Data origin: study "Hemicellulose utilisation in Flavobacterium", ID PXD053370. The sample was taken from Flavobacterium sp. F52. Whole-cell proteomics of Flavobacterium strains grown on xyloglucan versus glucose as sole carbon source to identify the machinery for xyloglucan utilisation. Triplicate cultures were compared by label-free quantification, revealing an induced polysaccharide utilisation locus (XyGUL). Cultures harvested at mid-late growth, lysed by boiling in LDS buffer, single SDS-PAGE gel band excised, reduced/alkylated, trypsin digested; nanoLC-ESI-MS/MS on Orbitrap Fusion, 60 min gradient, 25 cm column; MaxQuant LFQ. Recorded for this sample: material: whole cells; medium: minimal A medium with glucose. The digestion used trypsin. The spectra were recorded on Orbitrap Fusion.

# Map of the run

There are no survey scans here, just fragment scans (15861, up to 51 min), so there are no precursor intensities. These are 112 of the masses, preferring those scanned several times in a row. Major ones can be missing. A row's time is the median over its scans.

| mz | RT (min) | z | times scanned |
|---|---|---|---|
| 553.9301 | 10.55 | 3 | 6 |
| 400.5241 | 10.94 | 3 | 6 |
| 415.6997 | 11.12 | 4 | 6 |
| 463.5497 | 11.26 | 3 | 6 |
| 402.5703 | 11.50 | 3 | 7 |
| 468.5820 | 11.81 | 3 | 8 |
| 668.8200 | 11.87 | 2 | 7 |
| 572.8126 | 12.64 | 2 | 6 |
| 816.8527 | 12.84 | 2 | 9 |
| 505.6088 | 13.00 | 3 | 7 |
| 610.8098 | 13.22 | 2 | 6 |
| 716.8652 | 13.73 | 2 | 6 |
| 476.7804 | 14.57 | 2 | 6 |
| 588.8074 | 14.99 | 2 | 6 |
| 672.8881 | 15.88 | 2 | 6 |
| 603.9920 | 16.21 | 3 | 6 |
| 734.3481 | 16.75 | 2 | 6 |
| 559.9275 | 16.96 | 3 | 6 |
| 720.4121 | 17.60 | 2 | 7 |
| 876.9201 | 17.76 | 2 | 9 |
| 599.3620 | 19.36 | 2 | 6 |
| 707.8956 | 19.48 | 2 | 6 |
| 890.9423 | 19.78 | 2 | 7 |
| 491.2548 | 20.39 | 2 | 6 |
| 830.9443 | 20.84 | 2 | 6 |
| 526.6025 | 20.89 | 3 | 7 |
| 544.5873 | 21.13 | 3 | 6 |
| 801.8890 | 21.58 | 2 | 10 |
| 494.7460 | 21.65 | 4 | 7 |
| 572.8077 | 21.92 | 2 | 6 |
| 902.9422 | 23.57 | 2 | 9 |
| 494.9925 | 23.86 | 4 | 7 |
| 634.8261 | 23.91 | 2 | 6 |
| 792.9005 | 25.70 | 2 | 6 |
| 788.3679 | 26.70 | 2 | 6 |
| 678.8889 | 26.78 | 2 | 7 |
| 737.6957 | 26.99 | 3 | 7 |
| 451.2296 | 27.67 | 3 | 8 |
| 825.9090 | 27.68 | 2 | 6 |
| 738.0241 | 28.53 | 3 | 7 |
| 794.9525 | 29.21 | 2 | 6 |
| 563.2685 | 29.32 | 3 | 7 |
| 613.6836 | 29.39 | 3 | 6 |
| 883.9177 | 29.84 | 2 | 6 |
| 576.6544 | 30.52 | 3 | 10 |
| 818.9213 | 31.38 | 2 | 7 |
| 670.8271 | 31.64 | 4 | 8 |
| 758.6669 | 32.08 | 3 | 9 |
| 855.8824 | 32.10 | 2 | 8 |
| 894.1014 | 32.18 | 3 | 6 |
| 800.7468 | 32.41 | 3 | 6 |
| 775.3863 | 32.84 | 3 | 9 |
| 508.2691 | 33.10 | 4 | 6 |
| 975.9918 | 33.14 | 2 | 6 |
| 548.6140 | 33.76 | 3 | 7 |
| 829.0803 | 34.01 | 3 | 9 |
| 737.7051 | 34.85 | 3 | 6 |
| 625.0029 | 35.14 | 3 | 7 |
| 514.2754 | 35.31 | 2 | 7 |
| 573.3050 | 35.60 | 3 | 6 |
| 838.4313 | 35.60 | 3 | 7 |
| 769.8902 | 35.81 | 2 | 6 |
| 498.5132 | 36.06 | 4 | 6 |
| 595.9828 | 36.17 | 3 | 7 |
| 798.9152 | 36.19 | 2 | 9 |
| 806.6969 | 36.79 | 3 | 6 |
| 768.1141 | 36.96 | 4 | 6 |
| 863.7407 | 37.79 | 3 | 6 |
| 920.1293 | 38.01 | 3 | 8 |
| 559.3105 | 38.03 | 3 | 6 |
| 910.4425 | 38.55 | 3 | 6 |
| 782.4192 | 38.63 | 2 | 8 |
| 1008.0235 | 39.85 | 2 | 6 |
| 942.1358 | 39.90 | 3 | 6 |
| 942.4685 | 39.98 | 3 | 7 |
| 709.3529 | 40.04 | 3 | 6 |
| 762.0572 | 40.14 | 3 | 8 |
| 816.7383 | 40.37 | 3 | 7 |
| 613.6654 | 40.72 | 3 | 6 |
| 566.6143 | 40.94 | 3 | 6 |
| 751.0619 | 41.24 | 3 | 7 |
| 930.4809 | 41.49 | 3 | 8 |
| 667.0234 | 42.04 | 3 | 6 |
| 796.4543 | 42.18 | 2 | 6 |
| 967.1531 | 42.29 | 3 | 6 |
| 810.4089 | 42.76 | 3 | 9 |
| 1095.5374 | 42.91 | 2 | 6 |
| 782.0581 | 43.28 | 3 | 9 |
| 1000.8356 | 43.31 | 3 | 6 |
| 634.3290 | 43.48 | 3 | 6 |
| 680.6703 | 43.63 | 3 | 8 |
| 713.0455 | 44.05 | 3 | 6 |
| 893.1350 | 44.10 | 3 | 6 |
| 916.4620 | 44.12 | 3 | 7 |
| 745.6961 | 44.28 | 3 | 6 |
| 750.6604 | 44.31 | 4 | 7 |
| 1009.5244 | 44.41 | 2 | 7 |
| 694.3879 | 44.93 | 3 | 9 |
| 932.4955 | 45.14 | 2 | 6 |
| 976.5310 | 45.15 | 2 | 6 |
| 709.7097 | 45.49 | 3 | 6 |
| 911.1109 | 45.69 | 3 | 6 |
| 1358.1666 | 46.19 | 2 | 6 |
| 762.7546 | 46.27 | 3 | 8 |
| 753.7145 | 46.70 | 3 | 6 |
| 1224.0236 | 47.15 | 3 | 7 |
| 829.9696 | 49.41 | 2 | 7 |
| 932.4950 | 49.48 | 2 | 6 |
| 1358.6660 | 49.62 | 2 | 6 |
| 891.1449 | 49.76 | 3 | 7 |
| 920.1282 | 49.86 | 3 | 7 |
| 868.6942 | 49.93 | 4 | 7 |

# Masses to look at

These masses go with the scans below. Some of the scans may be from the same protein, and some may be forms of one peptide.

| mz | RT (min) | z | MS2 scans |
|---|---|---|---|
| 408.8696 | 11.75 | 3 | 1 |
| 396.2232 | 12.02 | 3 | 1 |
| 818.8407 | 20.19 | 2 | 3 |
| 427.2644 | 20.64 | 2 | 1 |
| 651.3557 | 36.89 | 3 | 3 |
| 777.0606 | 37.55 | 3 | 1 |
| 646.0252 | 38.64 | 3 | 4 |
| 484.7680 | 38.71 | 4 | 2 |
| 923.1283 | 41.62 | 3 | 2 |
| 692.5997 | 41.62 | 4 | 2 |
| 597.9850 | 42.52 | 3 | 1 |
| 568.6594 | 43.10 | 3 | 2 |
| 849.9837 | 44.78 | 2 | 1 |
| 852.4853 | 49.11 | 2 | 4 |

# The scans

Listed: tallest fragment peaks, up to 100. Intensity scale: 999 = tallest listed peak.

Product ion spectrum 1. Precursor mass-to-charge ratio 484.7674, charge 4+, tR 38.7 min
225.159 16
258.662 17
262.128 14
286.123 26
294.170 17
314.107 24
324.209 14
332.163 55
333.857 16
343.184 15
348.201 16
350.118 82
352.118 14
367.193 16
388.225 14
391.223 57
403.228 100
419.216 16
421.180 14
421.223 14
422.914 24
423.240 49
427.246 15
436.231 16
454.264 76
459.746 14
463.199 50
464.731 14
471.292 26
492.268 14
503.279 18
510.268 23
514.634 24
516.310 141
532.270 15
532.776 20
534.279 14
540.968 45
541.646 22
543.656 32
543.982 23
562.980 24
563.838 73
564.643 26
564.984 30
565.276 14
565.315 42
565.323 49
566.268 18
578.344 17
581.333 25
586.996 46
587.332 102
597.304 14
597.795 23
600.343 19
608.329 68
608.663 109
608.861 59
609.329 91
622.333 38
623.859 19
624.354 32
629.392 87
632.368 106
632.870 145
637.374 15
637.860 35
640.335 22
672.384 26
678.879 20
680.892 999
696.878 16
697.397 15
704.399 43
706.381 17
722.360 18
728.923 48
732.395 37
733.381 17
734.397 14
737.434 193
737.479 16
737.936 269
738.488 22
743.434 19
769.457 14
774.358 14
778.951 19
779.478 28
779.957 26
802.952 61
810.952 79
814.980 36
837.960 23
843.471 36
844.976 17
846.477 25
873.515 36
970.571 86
Ion assignments:
y3 +IDR	403.228
y4 +L	516.310
y4²⁺	258.662
y5 +L	629.392
y7 +PF	873.515
y8 +P	970.571
y9²⁺ +R	563.838
y10²⁺ +H	632.368
y11²⁺ +P	680.892
y11³⁺	454.264
y12²⁺ +L	737.434
y13²⁺ +M	802.952
y14²⁺ +S	846.477
y14³⁺	564.643
y15³⁺ +M	608.329
b3 +IMS	332.163
b4 +M	463.199
b9²⁺	532.270
y10-NH3²⁺	623.859
y11-NH3²⁺	672.384
y12-NH3²⁺	728.923
y14-NH3²⁺	837.960
int(LPH)	348.201
int(MSM)	350.118
int(PFLL)	471.292
int(PHRPPF)	732.395
b9²⁺+i	532.776
y15³⁺+i	608.663
y10²⁺+i	632.870
y12²⁺+i	737.936
Rank 1: IMSMLPHRPPFLLIDR - 90%
Source protein: Multifunctional fusion protein (lpxC, A0AAC9D2R4, Flavobacterium anhuiense)

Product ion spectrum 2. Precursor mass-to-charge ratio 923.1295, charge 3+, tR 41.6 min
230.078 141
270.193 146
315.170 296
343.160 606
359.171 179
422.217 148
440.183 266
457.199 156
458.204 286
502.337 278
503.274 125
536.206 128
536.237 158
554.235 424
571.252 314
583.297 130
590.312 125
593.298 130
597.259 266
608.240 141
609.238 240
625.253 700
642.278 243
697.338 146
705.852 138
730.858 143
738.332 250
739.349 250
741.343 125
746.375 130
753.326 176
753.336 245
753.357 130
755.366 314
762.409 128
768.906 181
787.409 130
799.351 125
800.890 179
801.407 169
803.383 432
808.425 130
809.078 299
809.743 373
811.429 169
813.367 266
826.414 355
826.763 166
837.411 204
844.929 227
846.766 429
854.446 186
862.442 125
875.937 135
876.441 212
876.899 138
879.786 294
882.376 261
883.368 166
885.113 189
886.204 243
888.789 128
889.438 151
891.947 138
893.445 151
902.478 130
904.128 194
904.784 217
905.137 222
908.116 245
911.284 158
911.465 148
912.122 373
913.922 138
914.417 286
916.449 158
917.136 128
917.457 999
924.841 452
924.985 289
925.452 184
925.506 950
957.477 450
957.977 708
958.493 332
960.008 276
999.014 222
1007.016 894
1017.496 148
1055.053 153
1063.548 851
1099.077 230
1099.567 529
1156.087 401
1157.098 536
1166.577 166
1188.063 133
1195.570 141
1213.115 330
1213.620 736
Ion assignments:
y4	502.337
y6 +ME	762.409
y10	1166.577
y13²⁺ +KEI	768.906
y14²⁺ +D	826.414
y15²⁺ +V	875.937
y16²⁺ +Y	957.477
y17²⁺ +V	1007.016
y18²⁺ +I	1063.548
y19²⁺ +A	1099.077
y20²⁺ +N	1156.087
y21²⁺ +N	1213.115
y23³⁺ +DL	885.113
y24³⁺ +G	904.128
b3 +GGD	230.078
b4 +L	343.160
b5 +N	457.199
b6 +N	571.252
b7 +A	642.278
b8 +I	755.366
b9 +V	854.446
b10 +Y	1017.496
b15²⁺	801.407
b16²⁺ +S	844.929
y18-NH3²⁺	1055.053
b5-NH3	440.183
b7-NH3	625.253
b8-NH3	738.332
b9-NH3	837.411
precursor-H2O³⁺	917.136
precursor-NH3³⁺	917.457
y15²⁺+i	876.441
y16²⁺+i	957.977
y21²⁺+i	1213.620
Rank 1: GGDLNNAIVYVDKEISESTMENLKK - 99%
Source protein: Multifunctional fusion protein (lpxC, A0AAC9D2R4, Flavobacterium anhuiense)

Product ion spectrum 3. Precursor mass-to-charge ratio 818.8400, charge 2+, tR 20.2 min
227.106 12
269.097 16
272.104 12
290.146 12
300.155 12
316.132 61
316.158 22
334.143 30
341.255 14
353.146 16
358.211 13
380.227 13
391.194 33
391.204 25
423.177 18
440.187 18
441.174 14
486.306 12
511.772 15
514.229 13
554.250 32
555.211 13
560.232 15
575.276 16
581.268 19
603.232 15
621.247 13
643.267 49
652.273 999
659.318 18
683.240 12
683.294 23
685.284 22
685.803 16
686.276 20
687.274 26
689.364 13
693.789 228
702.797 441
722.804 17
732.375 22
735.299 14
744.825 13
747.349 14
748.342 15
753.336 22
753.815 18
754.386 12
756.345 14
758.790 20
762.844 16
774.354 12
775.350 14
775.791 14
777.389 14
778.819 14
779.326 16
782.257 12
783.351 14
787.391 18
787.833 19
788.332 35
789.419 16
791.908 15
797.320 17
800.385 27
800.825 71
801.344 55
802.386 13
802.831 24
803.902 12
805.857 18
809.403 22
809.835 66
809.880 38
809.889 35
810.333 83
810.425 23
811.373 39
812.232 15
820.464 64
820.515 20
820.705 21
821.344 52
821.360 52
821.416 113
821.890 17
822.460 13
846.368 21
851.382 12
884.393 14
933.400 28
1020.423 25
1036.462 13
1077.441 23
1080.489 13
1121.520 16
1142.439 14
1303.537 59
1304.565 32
Ion assignments:
y2 +DR	290.146
y3 +T	391.194
y4 +Y	554.250
y5 +E	683.294
y6 +Y	846.368
y7 +S	933.400
y8 +S	1020.423
y9 +G	1077.441
y11 +PE	1303.537
y11²⁺	652.273
y12²⁺ +T	702.797
y13²⁺ +T	753.336
b3 +MTT	334.143
b5 +PE	560.232
y11-H2O²⁺	643.267
y12-H2O²⁺	693.789
b3-H2O	316.132
b7-H2O	686.276
precursor-H2O²⁺	809.835
precursor-NH3²⁺	810.333
int(TTP)	300.155
int(PEGSSY)	621.247
Rank 1: MTTPEGSSYEYTDR - 99%
Source protein: Multidrug efflux pump (SAMN02927916_2109, A0ABY0LNZ1, Flavobacterium anhuiense)

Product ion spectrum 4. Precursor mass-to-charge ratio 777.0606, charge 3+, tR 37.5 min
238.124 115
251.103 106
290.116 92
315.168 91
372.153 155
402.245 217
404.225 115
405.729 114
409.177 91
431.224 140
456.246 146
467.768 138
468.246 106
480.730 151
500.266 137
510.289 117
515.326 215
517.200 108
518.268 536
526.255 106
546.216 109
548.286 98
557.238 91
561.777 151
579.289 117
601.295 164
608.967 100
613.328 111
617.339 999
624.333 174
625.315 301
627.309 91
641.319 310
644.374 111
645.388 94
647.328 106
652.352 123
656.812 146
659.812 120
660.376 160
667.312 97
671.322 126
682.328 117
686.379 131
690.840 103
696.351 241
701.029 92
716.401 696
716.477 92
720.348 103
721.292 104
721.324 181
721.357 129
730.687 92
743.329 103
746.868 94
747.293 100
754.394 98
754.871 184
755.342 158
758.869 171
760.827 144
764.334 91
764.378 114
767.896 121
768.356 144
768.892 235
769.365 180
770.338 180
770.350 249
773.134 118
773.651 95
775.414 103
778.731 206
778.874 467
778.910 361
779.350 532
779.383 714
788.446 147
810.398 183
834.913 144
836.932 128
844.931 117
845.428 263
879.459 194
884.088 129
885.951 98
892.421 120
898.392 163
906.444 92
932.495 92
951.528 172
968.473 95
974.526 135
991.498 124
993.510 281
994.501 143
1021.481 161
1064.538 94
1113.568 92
Ion assignments:
y3 +TQR	404.225
y4 +N	518.268
y5 +V	617.339
y6 +V	716.401
y7 +Y	879.459
y8 +N	993.510
y9 +A	1064.538
y13²⁺	746.868
y15²⁺ +PV	844.931
b4	456.246
b6 +GQ	641.319
y4-H2O	500.266
b7-NH3	721.357
a6	613.328
int(ADAN)	372.153
int(PVIEA)	510.289
int(PVIEAD)	625.315
Rank 1: VDLQGQPVIEADANYVVNTQR - 99%
Source protein: Multifunctional fusion protein (lpxC, A0AAC9D2R4, Flavobacterium anhuiense)

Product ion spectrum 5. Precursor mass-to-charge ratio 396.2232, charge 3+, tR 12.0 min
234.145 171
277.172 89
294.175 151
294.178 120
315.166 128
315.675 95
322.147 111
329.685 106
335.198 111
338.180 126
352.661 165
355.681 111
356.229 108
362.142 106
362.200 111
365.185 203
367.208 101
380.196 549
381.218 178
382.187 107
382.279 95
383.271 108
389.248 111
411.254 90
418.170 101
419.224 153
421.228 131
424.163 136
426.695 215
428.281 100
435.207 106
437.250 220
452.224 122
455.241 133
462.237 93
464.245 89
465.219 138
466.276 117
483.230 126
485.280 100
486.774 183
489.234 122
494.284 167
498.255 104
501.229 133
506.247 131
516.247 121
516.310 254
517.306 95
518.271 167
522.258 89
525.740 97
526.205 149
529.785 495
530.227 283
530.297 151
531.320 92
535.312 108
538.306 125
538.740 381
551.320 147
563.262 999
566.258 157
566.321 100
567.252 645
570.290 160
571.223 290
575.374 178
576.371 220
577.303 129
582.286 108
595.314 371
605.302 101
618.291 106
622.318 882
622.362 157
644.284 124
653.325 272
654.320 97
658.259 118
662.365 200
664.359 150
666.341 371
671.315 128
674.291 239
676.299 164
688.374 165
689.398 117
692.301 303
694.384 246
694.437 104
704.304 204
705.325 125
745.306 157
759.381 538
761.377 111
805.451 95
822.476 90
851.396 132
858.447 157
Ion assignments:
y2 +SK	234.145
y3 +M	365.185
y4 +V	464.245
y6 +GT	622.318
y7 +H	759.381
y7²⁺	380.196
y8 +V	858.447
y10²⁺ +SL	529.785
b4	428.281
b6 +HG	622.362
b8 +TV	822.476
y6-NH3	605.302
b4-NH3	411.254
b8-NH3	805.451
int(SLVH)	437.250
Rank 1: KSLVHGTVMSK - 99%
Source protein: Solute carrier family 10 (Sodium/bile acid cotransporter), member 7 (SAMN02927916_2784, A0ABY0LU52, Flavobacterium anhuiense)

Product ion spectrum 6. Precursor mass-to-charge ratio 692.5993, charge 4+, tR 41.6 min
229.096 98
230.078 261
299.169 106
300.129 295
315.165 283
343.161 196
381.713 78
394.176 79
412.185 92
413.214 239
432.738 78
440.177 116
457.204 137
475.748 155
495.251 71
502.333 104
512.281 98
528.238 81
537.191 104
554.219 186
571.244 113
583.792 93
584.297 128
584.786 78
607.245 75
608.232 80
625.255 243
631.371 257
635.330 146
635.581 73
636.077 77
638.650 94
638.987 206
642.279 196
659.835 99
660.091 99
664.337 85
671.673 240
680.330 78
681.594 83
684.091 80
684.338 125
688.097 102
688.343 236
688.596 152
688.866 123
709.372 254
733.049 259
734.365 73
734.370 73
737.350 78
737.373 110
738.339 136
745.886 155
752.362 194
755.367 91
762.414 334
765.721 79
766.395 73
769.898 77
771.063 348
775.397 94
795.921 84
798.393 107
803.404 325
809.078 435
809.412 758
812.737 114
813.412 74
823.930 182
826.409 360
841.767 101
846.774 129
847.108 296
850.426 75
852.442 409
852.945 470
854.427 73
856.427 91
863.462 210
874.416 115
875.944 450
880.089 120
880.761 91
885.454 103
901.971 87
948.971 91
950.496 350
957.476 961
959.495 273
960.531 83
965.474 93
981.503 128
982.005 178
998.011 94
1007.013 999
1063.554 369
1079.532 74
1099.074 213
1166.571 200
The same neutral mass as scan 2, at another charge and at about the same time. Shared peaks include scan 2's y6, y10, y14²⁺, y15²⁺, y16²⁺, y17²⁺, y18²⁺ and y19²⁺.
Ion assignments:
y4	502.333
y5 +E	631.371
y6 +M	762.414
y6²⁺	381.713
y7 +T	863.462
y8 +S	950.496
y8²⁺	475.748
y9 +E	1079.532
y10 +S	1166.571
y10²⁺	583.792
y14²⁺	826.409
y15²⁺ +V	875.944
y15³⁺	584.297
y16²⁺ +Y	957.476
y16³⁺	638.650
y17²⁺ +V	1007.013
y17³⁺	671.673
y18²⁺ +I	1063.554
y18³⁺	709.372
y19²⁺ +A	1099.074
y19³⁺	733.049
y20³⁺ +N	771.063
y21³⁺ +N	809.078
y22³⁺ +L	846.774
y22⁴⁺	635.330
b3 +GGD	230.078
b4 +L	343.161
b5 +N	457.204
b6 +N	571.244
b7 +A	642.279
b8 +I	755.367
b9 +V	854.427
b24³⁺	874.416
y16-NH3²⁺	948.971
y17-H2O²⁺	998.011
b5-NH3	440.177
b6-NH3	554.219
b7-NH3	625.255
b8-H2O	737.350
b8-NH3	738.339
a4	315.165
precursor-H2O⁴⁺	688.097
precursor-NH3⁴⁺	688.343
int(NAI)	299.169
int(NNA)	300.129
int(LNNA)	413.214
y22⁴⁺+i	635.581
y16³⁺+i	638.987
precursor-NH3⁴⁺+i	688.596
y21³⁺+i	809.412
y22³⁺+i	847.108
Rank 1: GGDLNNAIVYVDKEISESTMENLKK - 99%
Source protein: Multifunctional fusion protein (lpxC, A0AAC9D2R4, Flavobacterium anhuiense)

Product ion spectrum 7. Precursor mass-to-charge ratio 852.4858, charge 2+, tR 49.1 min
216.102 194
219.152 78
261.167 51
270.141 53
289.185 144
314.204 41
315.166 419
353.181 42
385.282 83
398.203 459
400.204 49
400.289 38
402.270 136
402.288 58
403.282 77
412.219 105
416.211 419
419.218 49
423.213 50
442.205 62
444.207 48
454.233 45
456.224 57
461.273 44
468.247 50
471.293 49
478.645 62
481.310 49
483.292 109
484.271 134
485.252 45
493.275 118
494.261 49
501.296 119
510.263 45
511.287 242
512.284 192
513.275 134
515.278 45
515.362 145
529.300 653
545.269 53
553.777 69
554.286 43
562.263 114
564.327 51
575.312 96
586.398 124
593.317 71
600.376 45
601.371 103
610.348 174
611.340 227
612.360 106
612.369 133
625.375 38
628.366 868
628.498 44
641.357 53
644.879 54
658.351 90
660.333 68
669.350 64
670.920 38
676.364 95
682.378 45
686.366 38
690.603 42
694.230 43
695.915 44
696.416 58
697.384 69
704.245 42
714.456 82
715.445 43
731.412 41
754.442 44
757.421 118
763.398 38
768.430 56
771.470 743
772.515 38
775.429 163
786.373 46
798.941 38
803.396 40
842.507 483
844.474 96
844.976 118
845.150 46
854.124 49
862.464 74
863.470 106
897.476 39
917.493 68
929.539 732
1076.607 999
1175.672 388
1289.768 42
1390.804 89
Ion assignments:
y3 +AAK	289.185
y4 +L	402.270
y5 +L	515.362
y6 +A	586.398
y7 +Q	714.456
y8 +G	771.470
y9 +A	842.507
y10 +S	929.539
y11 +F	1076.607
y12 +V	1175.672
y13²⁺ +L	644.879
b2 +TN	216.102
b3 +V	315.166
b4 +T	416.211
b5 +L	529.300
b6 +V	628.366
b7 +F	775.429
b8 +S	862.464
y8-NH3	754.442
b4-H2O	398.203
b5-H2O	511.287
b6-H2O	610.348
b6-NH3	611.340
b7-H2O	757.421
int(TLVF)	461.273
Rank 1: TNVTLVFSAGQALLAAK - 99%
Source protein: Probable transaldolase (tal_1, A0AAC9GGR2, Flavobacterium anhuiense)

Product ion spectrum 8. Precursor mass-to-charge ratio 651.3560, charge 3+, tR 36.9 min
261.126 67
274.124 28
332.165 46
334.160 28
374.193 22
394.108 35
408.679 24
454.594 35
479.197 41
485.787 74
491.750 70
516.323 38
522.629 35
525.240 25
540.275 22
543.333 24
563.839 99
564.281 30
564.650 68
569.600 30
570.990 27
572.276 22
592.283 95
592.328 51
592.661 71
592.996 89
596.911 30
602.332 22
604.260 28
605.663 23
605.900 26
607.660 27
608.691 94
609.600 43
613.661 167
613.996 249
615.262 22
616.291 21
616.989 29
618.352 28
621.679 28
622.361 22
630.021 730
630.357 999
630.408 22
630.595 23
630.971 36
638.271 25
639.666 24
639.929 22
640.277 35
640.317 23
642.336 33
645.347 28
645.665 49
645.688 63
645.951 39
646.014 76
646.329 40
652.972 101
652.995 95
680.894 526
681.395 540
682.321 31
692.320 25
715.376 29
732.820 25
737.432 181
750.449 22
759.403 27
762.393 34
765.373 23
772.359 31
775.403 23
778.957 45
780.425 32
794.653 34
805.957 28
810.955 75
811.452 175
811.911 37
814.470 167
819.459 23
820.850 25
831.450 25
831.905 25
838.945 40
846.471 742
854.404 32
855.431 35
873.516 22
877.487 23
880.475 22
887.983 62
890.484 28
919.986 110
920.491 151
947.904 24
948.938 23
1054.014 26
Against scan 1, the neutral mass is about 16.01 Da heavier. The peaks in common include that scan's y7, y9²⁺, y11²⁺, y12²⁺, y14²⁺ and y14³⁺. Shifted by that mass, divided by the ion's charge: that scan's b4 to 479.197, b9²⁺ to 540.275, y15³⁺ to 613.661.
Ion assignments:
y7	873.516
y8²⁺ +P	485.787
y9²⁺ +R	563.839
y11²⁺ +PH	680.894
y12²⁺ +L	737.432
y14²⁺ +SM	846.471
y14³⁺	564.650
y15²⁺ +M[+15.9949]	919.986
y15³⁺	613.661
b2 +IM[+15.9949]	261.126
b4 +SM	479.197
b5 +L	592.283
b8²⁺ +PHR	491.750
b9²⁺ +P	540.275
b7-CH4SO	762.393
b15-H2O²⁺	880.475
precursor-CH4SO³⁺	630.021
precursor-H2O³⁺	645.347
int(SML)	332.165
y15³⁺+i	613.996
precursor-CH4SO³⁺+i	630.357
y11²⁺+i	681.395
y15²⁺+i	920.491
Rank 1: IM[+15.9949]SMLPHRPPFLLIDR - 90%; IMSM[+15.9949]LPHRPPFLLIDR - 5%
The fragments leave the site open.
Source protein: Multifunctional fusion protein (lpxC, A0AAC9D2R4, Flavobacterium anhuiense)

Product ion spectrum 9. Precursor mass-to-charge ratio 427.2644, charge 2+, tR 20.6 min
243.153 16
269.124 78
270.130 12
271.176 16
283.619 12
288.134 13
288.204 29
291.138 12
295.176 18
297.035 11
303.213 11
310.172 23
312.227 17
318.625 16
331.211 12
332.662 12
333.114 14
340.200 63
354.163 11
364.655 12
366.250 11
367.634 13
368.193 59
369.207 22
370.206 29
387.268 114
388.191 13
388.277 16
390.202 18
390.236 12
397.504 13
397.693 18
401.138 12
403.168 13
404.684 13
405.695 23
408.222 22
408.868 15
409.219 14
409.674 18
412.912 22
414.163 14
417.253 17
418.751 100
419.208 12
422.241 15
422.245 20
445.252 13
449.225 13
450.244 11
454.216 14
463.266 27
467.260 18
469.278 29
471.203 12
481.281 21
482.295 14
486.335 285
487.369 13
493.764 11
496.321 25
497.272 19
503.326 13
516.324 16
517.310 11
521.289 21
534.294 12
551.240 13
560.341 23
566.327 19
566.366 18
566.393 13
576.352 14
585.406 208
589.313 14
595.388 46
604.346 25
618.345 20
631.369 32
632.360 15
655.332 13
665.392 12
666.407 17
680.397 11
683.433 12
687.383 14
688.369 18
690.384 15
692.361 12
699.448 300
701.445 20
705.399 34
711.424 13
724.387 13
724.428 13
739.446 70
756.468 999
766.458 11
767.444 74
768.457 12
Ion assignments: no ion series assigned
Rank 1: no peptide assigned

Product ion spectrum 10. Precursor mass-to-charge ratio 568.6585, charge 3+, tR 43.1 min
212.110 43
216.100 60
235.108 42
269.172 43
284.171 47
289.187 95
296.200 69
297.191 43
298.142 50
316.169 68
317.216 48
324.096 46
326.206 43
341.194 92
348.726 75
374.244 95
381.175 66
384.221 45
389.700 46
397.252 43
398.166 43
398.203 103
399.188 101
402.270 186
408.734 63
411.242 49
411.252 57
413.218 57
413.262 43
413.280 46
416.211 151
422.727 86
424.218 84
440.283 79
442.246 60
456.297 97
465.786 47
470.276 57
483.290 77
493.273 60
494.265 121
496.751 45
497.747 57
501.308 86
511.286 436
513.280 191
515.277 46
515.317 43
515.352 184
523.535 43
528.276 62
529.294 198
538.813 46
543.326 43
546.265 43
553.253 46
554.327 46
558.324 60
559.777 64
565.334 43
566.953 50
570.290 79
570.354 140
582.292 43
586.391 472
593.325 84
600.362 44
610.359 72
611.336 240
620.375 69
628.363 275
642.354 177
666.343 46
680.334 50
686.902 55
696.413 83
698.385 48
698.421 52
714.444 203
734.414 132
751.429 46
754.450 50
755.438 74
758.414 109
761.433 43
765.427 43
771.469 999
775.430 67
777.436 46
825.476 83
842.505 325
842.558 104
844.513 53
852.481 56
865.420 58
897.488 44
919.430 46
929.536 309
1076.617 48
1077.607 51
The same neutral mass as scan 7, in a different charge state, but 6 min earlier. Recurring here: that scan's y4, y5, y6, y7, y8, y9, y10 and y11.
Ion assignments:
y3 +AAK	289.187
y4 +L	402.270
y5 +L	515.352
y6 +A	586.391
y7 +Q	714.444
y8 +G	771.469
y9 +A	842.505
y10 +S	929.536
y11 +F	1076.617
y11²⁺	538.813
b2 +TN	216.100
b4 +VT	416.211
b5 +L	529.294
b6 +V	628.363
b7 +F	775.430
y8-NH3	754.450
y9-NH3	825.476
y14-NH3²⁺	686.902
b3-NH3	298.142
b4-H2O	398.203
b4-NH3	399.188
b5-H2O	511.286
b6-H2O	610.359
b6-NH3	611.336
b7-NH3	758.414
precursor²⁺	852.481
int(FS)	235.108
Rank 1: TNVTLVFSAGQALLAAK - 99%
Source protein: Probable transaldolase (tal_1, A0AAC9GGR2, Flavobacterium anhuiense)

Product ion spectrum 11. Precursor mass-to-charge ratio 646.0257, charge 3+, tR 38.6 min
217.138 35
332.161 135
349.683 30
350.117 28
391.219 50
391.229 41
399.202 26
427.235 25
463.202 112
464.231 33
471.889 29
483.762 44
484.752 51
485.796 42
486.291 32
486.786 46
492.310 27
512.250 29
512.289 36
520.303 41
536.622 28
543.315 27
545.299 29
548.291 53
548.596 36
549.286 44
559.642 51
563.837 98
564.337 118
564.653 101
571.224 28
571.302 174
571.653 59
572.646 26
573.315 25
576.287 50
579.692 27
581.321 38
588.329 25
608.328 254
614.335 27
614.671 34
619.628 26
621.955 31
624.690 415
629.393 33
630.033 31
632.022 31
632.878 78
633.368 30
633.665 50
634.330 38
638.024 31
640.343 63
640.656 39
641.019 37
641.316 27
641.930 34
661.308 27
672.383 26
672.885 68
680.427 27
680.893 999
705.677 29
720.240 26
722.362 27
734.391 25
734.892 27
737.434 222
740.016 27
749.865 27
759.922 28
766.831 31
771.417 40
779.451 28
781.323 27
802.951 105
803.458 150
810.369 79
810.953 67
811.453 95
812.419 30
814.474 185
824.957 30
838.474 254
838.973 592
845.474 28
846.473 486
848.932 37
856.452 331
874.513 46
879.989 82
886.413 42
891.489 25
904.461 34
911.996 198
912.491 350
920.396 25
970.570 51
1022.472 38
Same neutral mass as scan 1, at another charge and at about the same time. The peaks in common include that scan's y8, y9²⁺, y11²⁺, y12²⁺, y13²⁺, y14²⁺, y14³⁺ and y15³⁺.
Ion assignments:
y5	629.393
y8 +PPF	970.570
y9²⁺ +R	563.837
y11²⁺ +PH	680.893
y12²⁺ +L	737.434
y13²⁺ +M	802.951
y14²⁺ +S	846.473
y14³⁺	564.653
y15²⁺ +M	911.996
y15³⁺	608.328
b3 +IMS	332.161
b4 +M	463.202
b5 +L	576.287
y11-NH3²⁺	672.383
a2	217.138
a5	548.291
precursor-NH3³⁺	640.343
int(MSM)	350.117
int(PHR)	391.219
y9²⁺+i	564.337
y13²⁺+i	803.458
y15²⁺+i	912.491
Rank 1: IMSMLPHRPPFLLIDR - 99%
Source protein: Multifunctional fusion protein (lpxC, A0AAC9D2R4, Flavobacterium anhuiense)

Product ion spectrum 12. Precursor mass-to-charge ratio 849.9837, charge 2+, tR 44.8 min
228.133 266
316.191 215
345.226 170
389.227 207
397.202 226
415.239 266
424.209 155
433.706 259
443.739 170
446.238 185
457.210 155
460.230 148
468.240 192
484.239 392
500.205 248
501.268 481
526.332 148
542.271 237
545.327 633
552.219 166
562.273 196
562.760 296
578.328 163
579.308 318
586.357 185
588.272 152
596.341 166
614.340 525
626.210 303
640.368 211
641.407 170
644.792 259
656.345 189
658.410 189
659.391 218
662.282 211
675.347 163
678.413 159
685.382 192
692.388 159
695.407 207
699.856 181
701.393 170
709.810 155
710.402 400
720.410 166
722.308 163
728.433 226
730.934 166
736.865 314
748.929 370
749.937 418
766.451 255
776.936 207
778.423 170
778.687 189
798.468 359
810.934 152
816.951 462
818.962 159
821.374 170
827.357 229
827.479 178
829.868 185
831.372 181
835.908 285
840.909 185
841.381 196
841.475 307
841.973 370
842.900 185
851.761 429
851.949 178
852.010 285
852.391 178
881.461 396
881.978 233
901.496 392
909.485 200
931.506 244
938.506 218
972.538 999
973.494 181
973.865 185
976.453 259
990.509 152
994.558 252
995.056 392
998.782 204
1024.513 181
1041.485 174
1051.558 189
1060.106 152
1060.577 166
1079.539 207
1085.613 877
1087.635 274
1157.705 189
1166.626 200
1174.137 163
Ion assignments:
y5	545.327
y6 +L	658.410
y8 +NE	901.496
y9 +A	972.538
y10 +L	1085.613
y13²⁺ +ANI	692.388
y14²⁺ +L	748.929
b3 +TTL	316.191
b5 +AN	501.268
b6 +I	614.340
b8 +LA	798.468
b5-NH3	484.239
b6-H2O	596.341
b7-NH3	710.402
b10-NH3	1024.513
a6	586.357
precursor-NH3²⁺	841.475
precursor-NH3²⁺+i	841.973
Rank 1: TTLANILANELEVGIK - 99%

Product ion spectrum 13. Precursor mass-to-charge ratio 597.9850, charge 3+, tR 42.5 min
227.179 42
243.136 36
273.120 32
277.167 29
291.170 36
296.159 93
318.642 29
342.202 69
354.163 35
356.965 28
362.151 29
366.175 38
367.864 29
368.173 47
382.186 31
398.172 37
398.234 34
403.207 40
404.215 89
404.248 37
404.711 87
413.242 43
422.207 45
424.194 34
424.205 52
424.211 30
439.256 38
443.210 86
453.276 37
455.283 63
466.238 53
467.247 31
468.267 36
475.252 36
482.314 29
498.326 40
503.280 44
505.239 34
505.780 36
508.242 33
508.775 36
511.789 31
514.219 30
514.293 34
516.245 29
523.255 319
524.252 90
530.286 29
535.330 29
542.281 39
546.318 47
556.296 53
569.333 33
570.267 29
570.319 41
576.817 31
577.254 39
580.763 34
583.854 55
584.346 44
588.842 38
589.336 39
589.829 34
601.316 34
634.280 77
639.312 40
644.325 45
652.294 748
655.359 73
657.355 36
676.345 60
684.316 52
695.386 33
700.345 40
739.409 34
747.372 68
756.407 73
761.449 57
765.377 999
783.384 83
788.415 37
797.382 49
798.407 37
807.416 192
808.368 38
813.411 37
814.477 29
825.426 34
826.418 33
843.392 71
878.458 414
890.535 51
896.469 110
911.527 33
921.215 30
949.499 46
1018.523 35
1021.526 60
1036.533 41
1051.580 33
Ion assignments:
y3 +SGK	291.170
y4 +M	422.207
y5 +T	523.255
y6 +E	652.294
y7 +I	765.377
y5-H2O	505.239
y6-H2O	634.280
y7-H2O	747.372
y8-NH3²⁺	424.211
y12-NH3²⁺	639.312
b3-H2O	296.159
precursor²⁺	896.469
int(VIE)	342.202
Rank 1: IAELAETTVVIETMSGK - 90%
Source protein: Sec translocon accessory complex subunit YajC (BB050_00441, A0A1G5ELY3, Flavobacterium anhuiense)

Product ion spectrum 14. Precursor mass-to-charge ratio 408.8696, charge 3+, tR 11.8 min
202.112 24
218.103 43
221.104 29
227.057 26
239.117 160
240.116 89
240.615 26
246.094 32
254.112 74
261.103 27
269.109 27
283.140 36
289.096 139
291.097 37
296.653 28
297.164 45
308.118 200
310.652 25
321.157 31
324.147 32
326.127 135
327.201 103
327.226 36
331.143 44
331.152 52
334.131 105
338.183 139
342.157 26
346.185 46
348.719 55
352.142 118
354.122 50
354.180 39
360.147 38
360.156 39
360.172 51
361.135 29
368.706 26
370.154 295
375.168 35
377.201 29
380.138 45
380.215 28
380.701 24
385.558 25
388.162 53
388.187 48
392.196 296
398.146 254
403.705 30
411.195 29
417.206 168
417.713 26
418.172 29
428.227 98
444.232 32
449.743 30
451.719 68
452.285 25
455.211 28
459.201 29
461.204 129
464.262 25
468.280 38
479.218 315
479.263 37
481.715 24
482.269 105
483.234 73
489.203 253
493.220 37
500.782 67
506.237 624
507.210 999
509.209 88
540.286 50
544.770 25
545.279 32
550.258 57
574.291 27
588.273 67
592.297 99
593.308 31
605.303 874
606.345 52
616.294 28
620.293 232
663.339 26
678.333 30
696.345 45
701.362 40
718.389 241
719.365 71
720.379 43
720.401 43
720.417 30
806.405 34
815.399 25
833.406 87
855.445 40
Ion assignments:
y5	605.303
y6 +I	718.389
y7 +H	855.445
y7²⁺	428.227
b2 +HT	239.117
b3 +M	370.154
b4 +H	507.210
b4²⁺	254.112
b5 +I	620.293
b5²⁺	310.652
y5-NH3	588.273
y6-NH3	701.362
b2-H2O	221.104
b3-H2O	352.142
b4-H2O	489.203
a3	342.157
a4	479.218
a5	592.297
int(INC[+57.0215])	388.162
int(INC[+57.0215]A)	459.201
int(TMHI)	483.234
Rank 1: HTMHIINC[+57.0215]AK - 90%
Source protein: Probable transaldolase (tal_1, A0AAC9GGR2, Flavobacterium anhuiense)

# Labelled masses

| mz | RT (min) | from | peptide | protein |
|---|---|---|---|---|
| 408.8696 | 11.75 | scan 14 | HTMHIINC[+57.0215]AK | Probable transaldolase (A0AAC9GGR2) |
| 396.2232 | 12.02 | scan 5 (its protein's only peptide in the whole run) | KSLVHGTVMSK | Solute carrier family 10 (Sodium/bile acid cotransporter), member 7 (A0ABY0LU52) (rests on one peptide) |
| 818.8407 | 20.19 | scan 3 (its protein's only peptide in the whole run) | MTTPEGSSYEYTDR | Multidrug efflux pump (A0ABY0LNZ1) (rests on one peptide) |
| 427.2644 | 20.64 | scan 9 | unassigned | - |
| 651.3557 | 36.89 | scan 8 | IM[+15.9949]SMLPHRPPFLLIDR (site uncertain) | lpxC |
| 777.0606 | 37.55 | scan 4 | VDLQGQPVIEADANYVVNTQR | lpxC |
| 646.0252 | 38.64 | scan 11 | IMSMLPHRPPFLLIDR | lpxC |
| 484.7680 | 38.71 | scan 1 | IMSMLPHRPPFLLIDR | lpxC |
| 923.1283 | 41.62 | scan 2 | GGDLNNAIVYVDKEISESTMENLKK | lpxC |
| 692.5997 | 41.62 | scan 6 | GGDLNNAIVYVDKEISESTMENLKK | lpxC |
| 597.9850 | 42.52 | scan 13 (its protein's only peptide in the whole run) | IAELAETTVVIETMSGK | Sec translocon accessory complex subunit YajC (A0A1G5ELY3) (rests on one peptide) |
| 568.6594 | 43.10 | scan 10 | TNVTLVFSAGQALLAAK | Probable transaldolase (A0AAC9GGR2) |
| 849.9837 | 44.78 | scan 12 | TTLANILANELEVGIK | - |
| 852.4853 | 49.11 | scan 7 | TNVTLVFSAGQALLAAK | Probable transaldolase (A0AAC9GGR2) |

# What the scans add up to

- Scans 1, 2, 4, 6, 8 and 11: 3 peptides of Multifunctional fusion protein (lpxC, A0AAC9D2R4, Flavobacterium anhuiense). These scans cover residues 45-65, 210-234 and 328-343 of its 465 residues.
- Scans 7, 10 and 14: 2 peptides of Probable transaldolase (tal_1, A0AAC9GGR2, Flavobacterium anhuiense). These scans cover residues 108-124 and 171-180 of its 218 residues.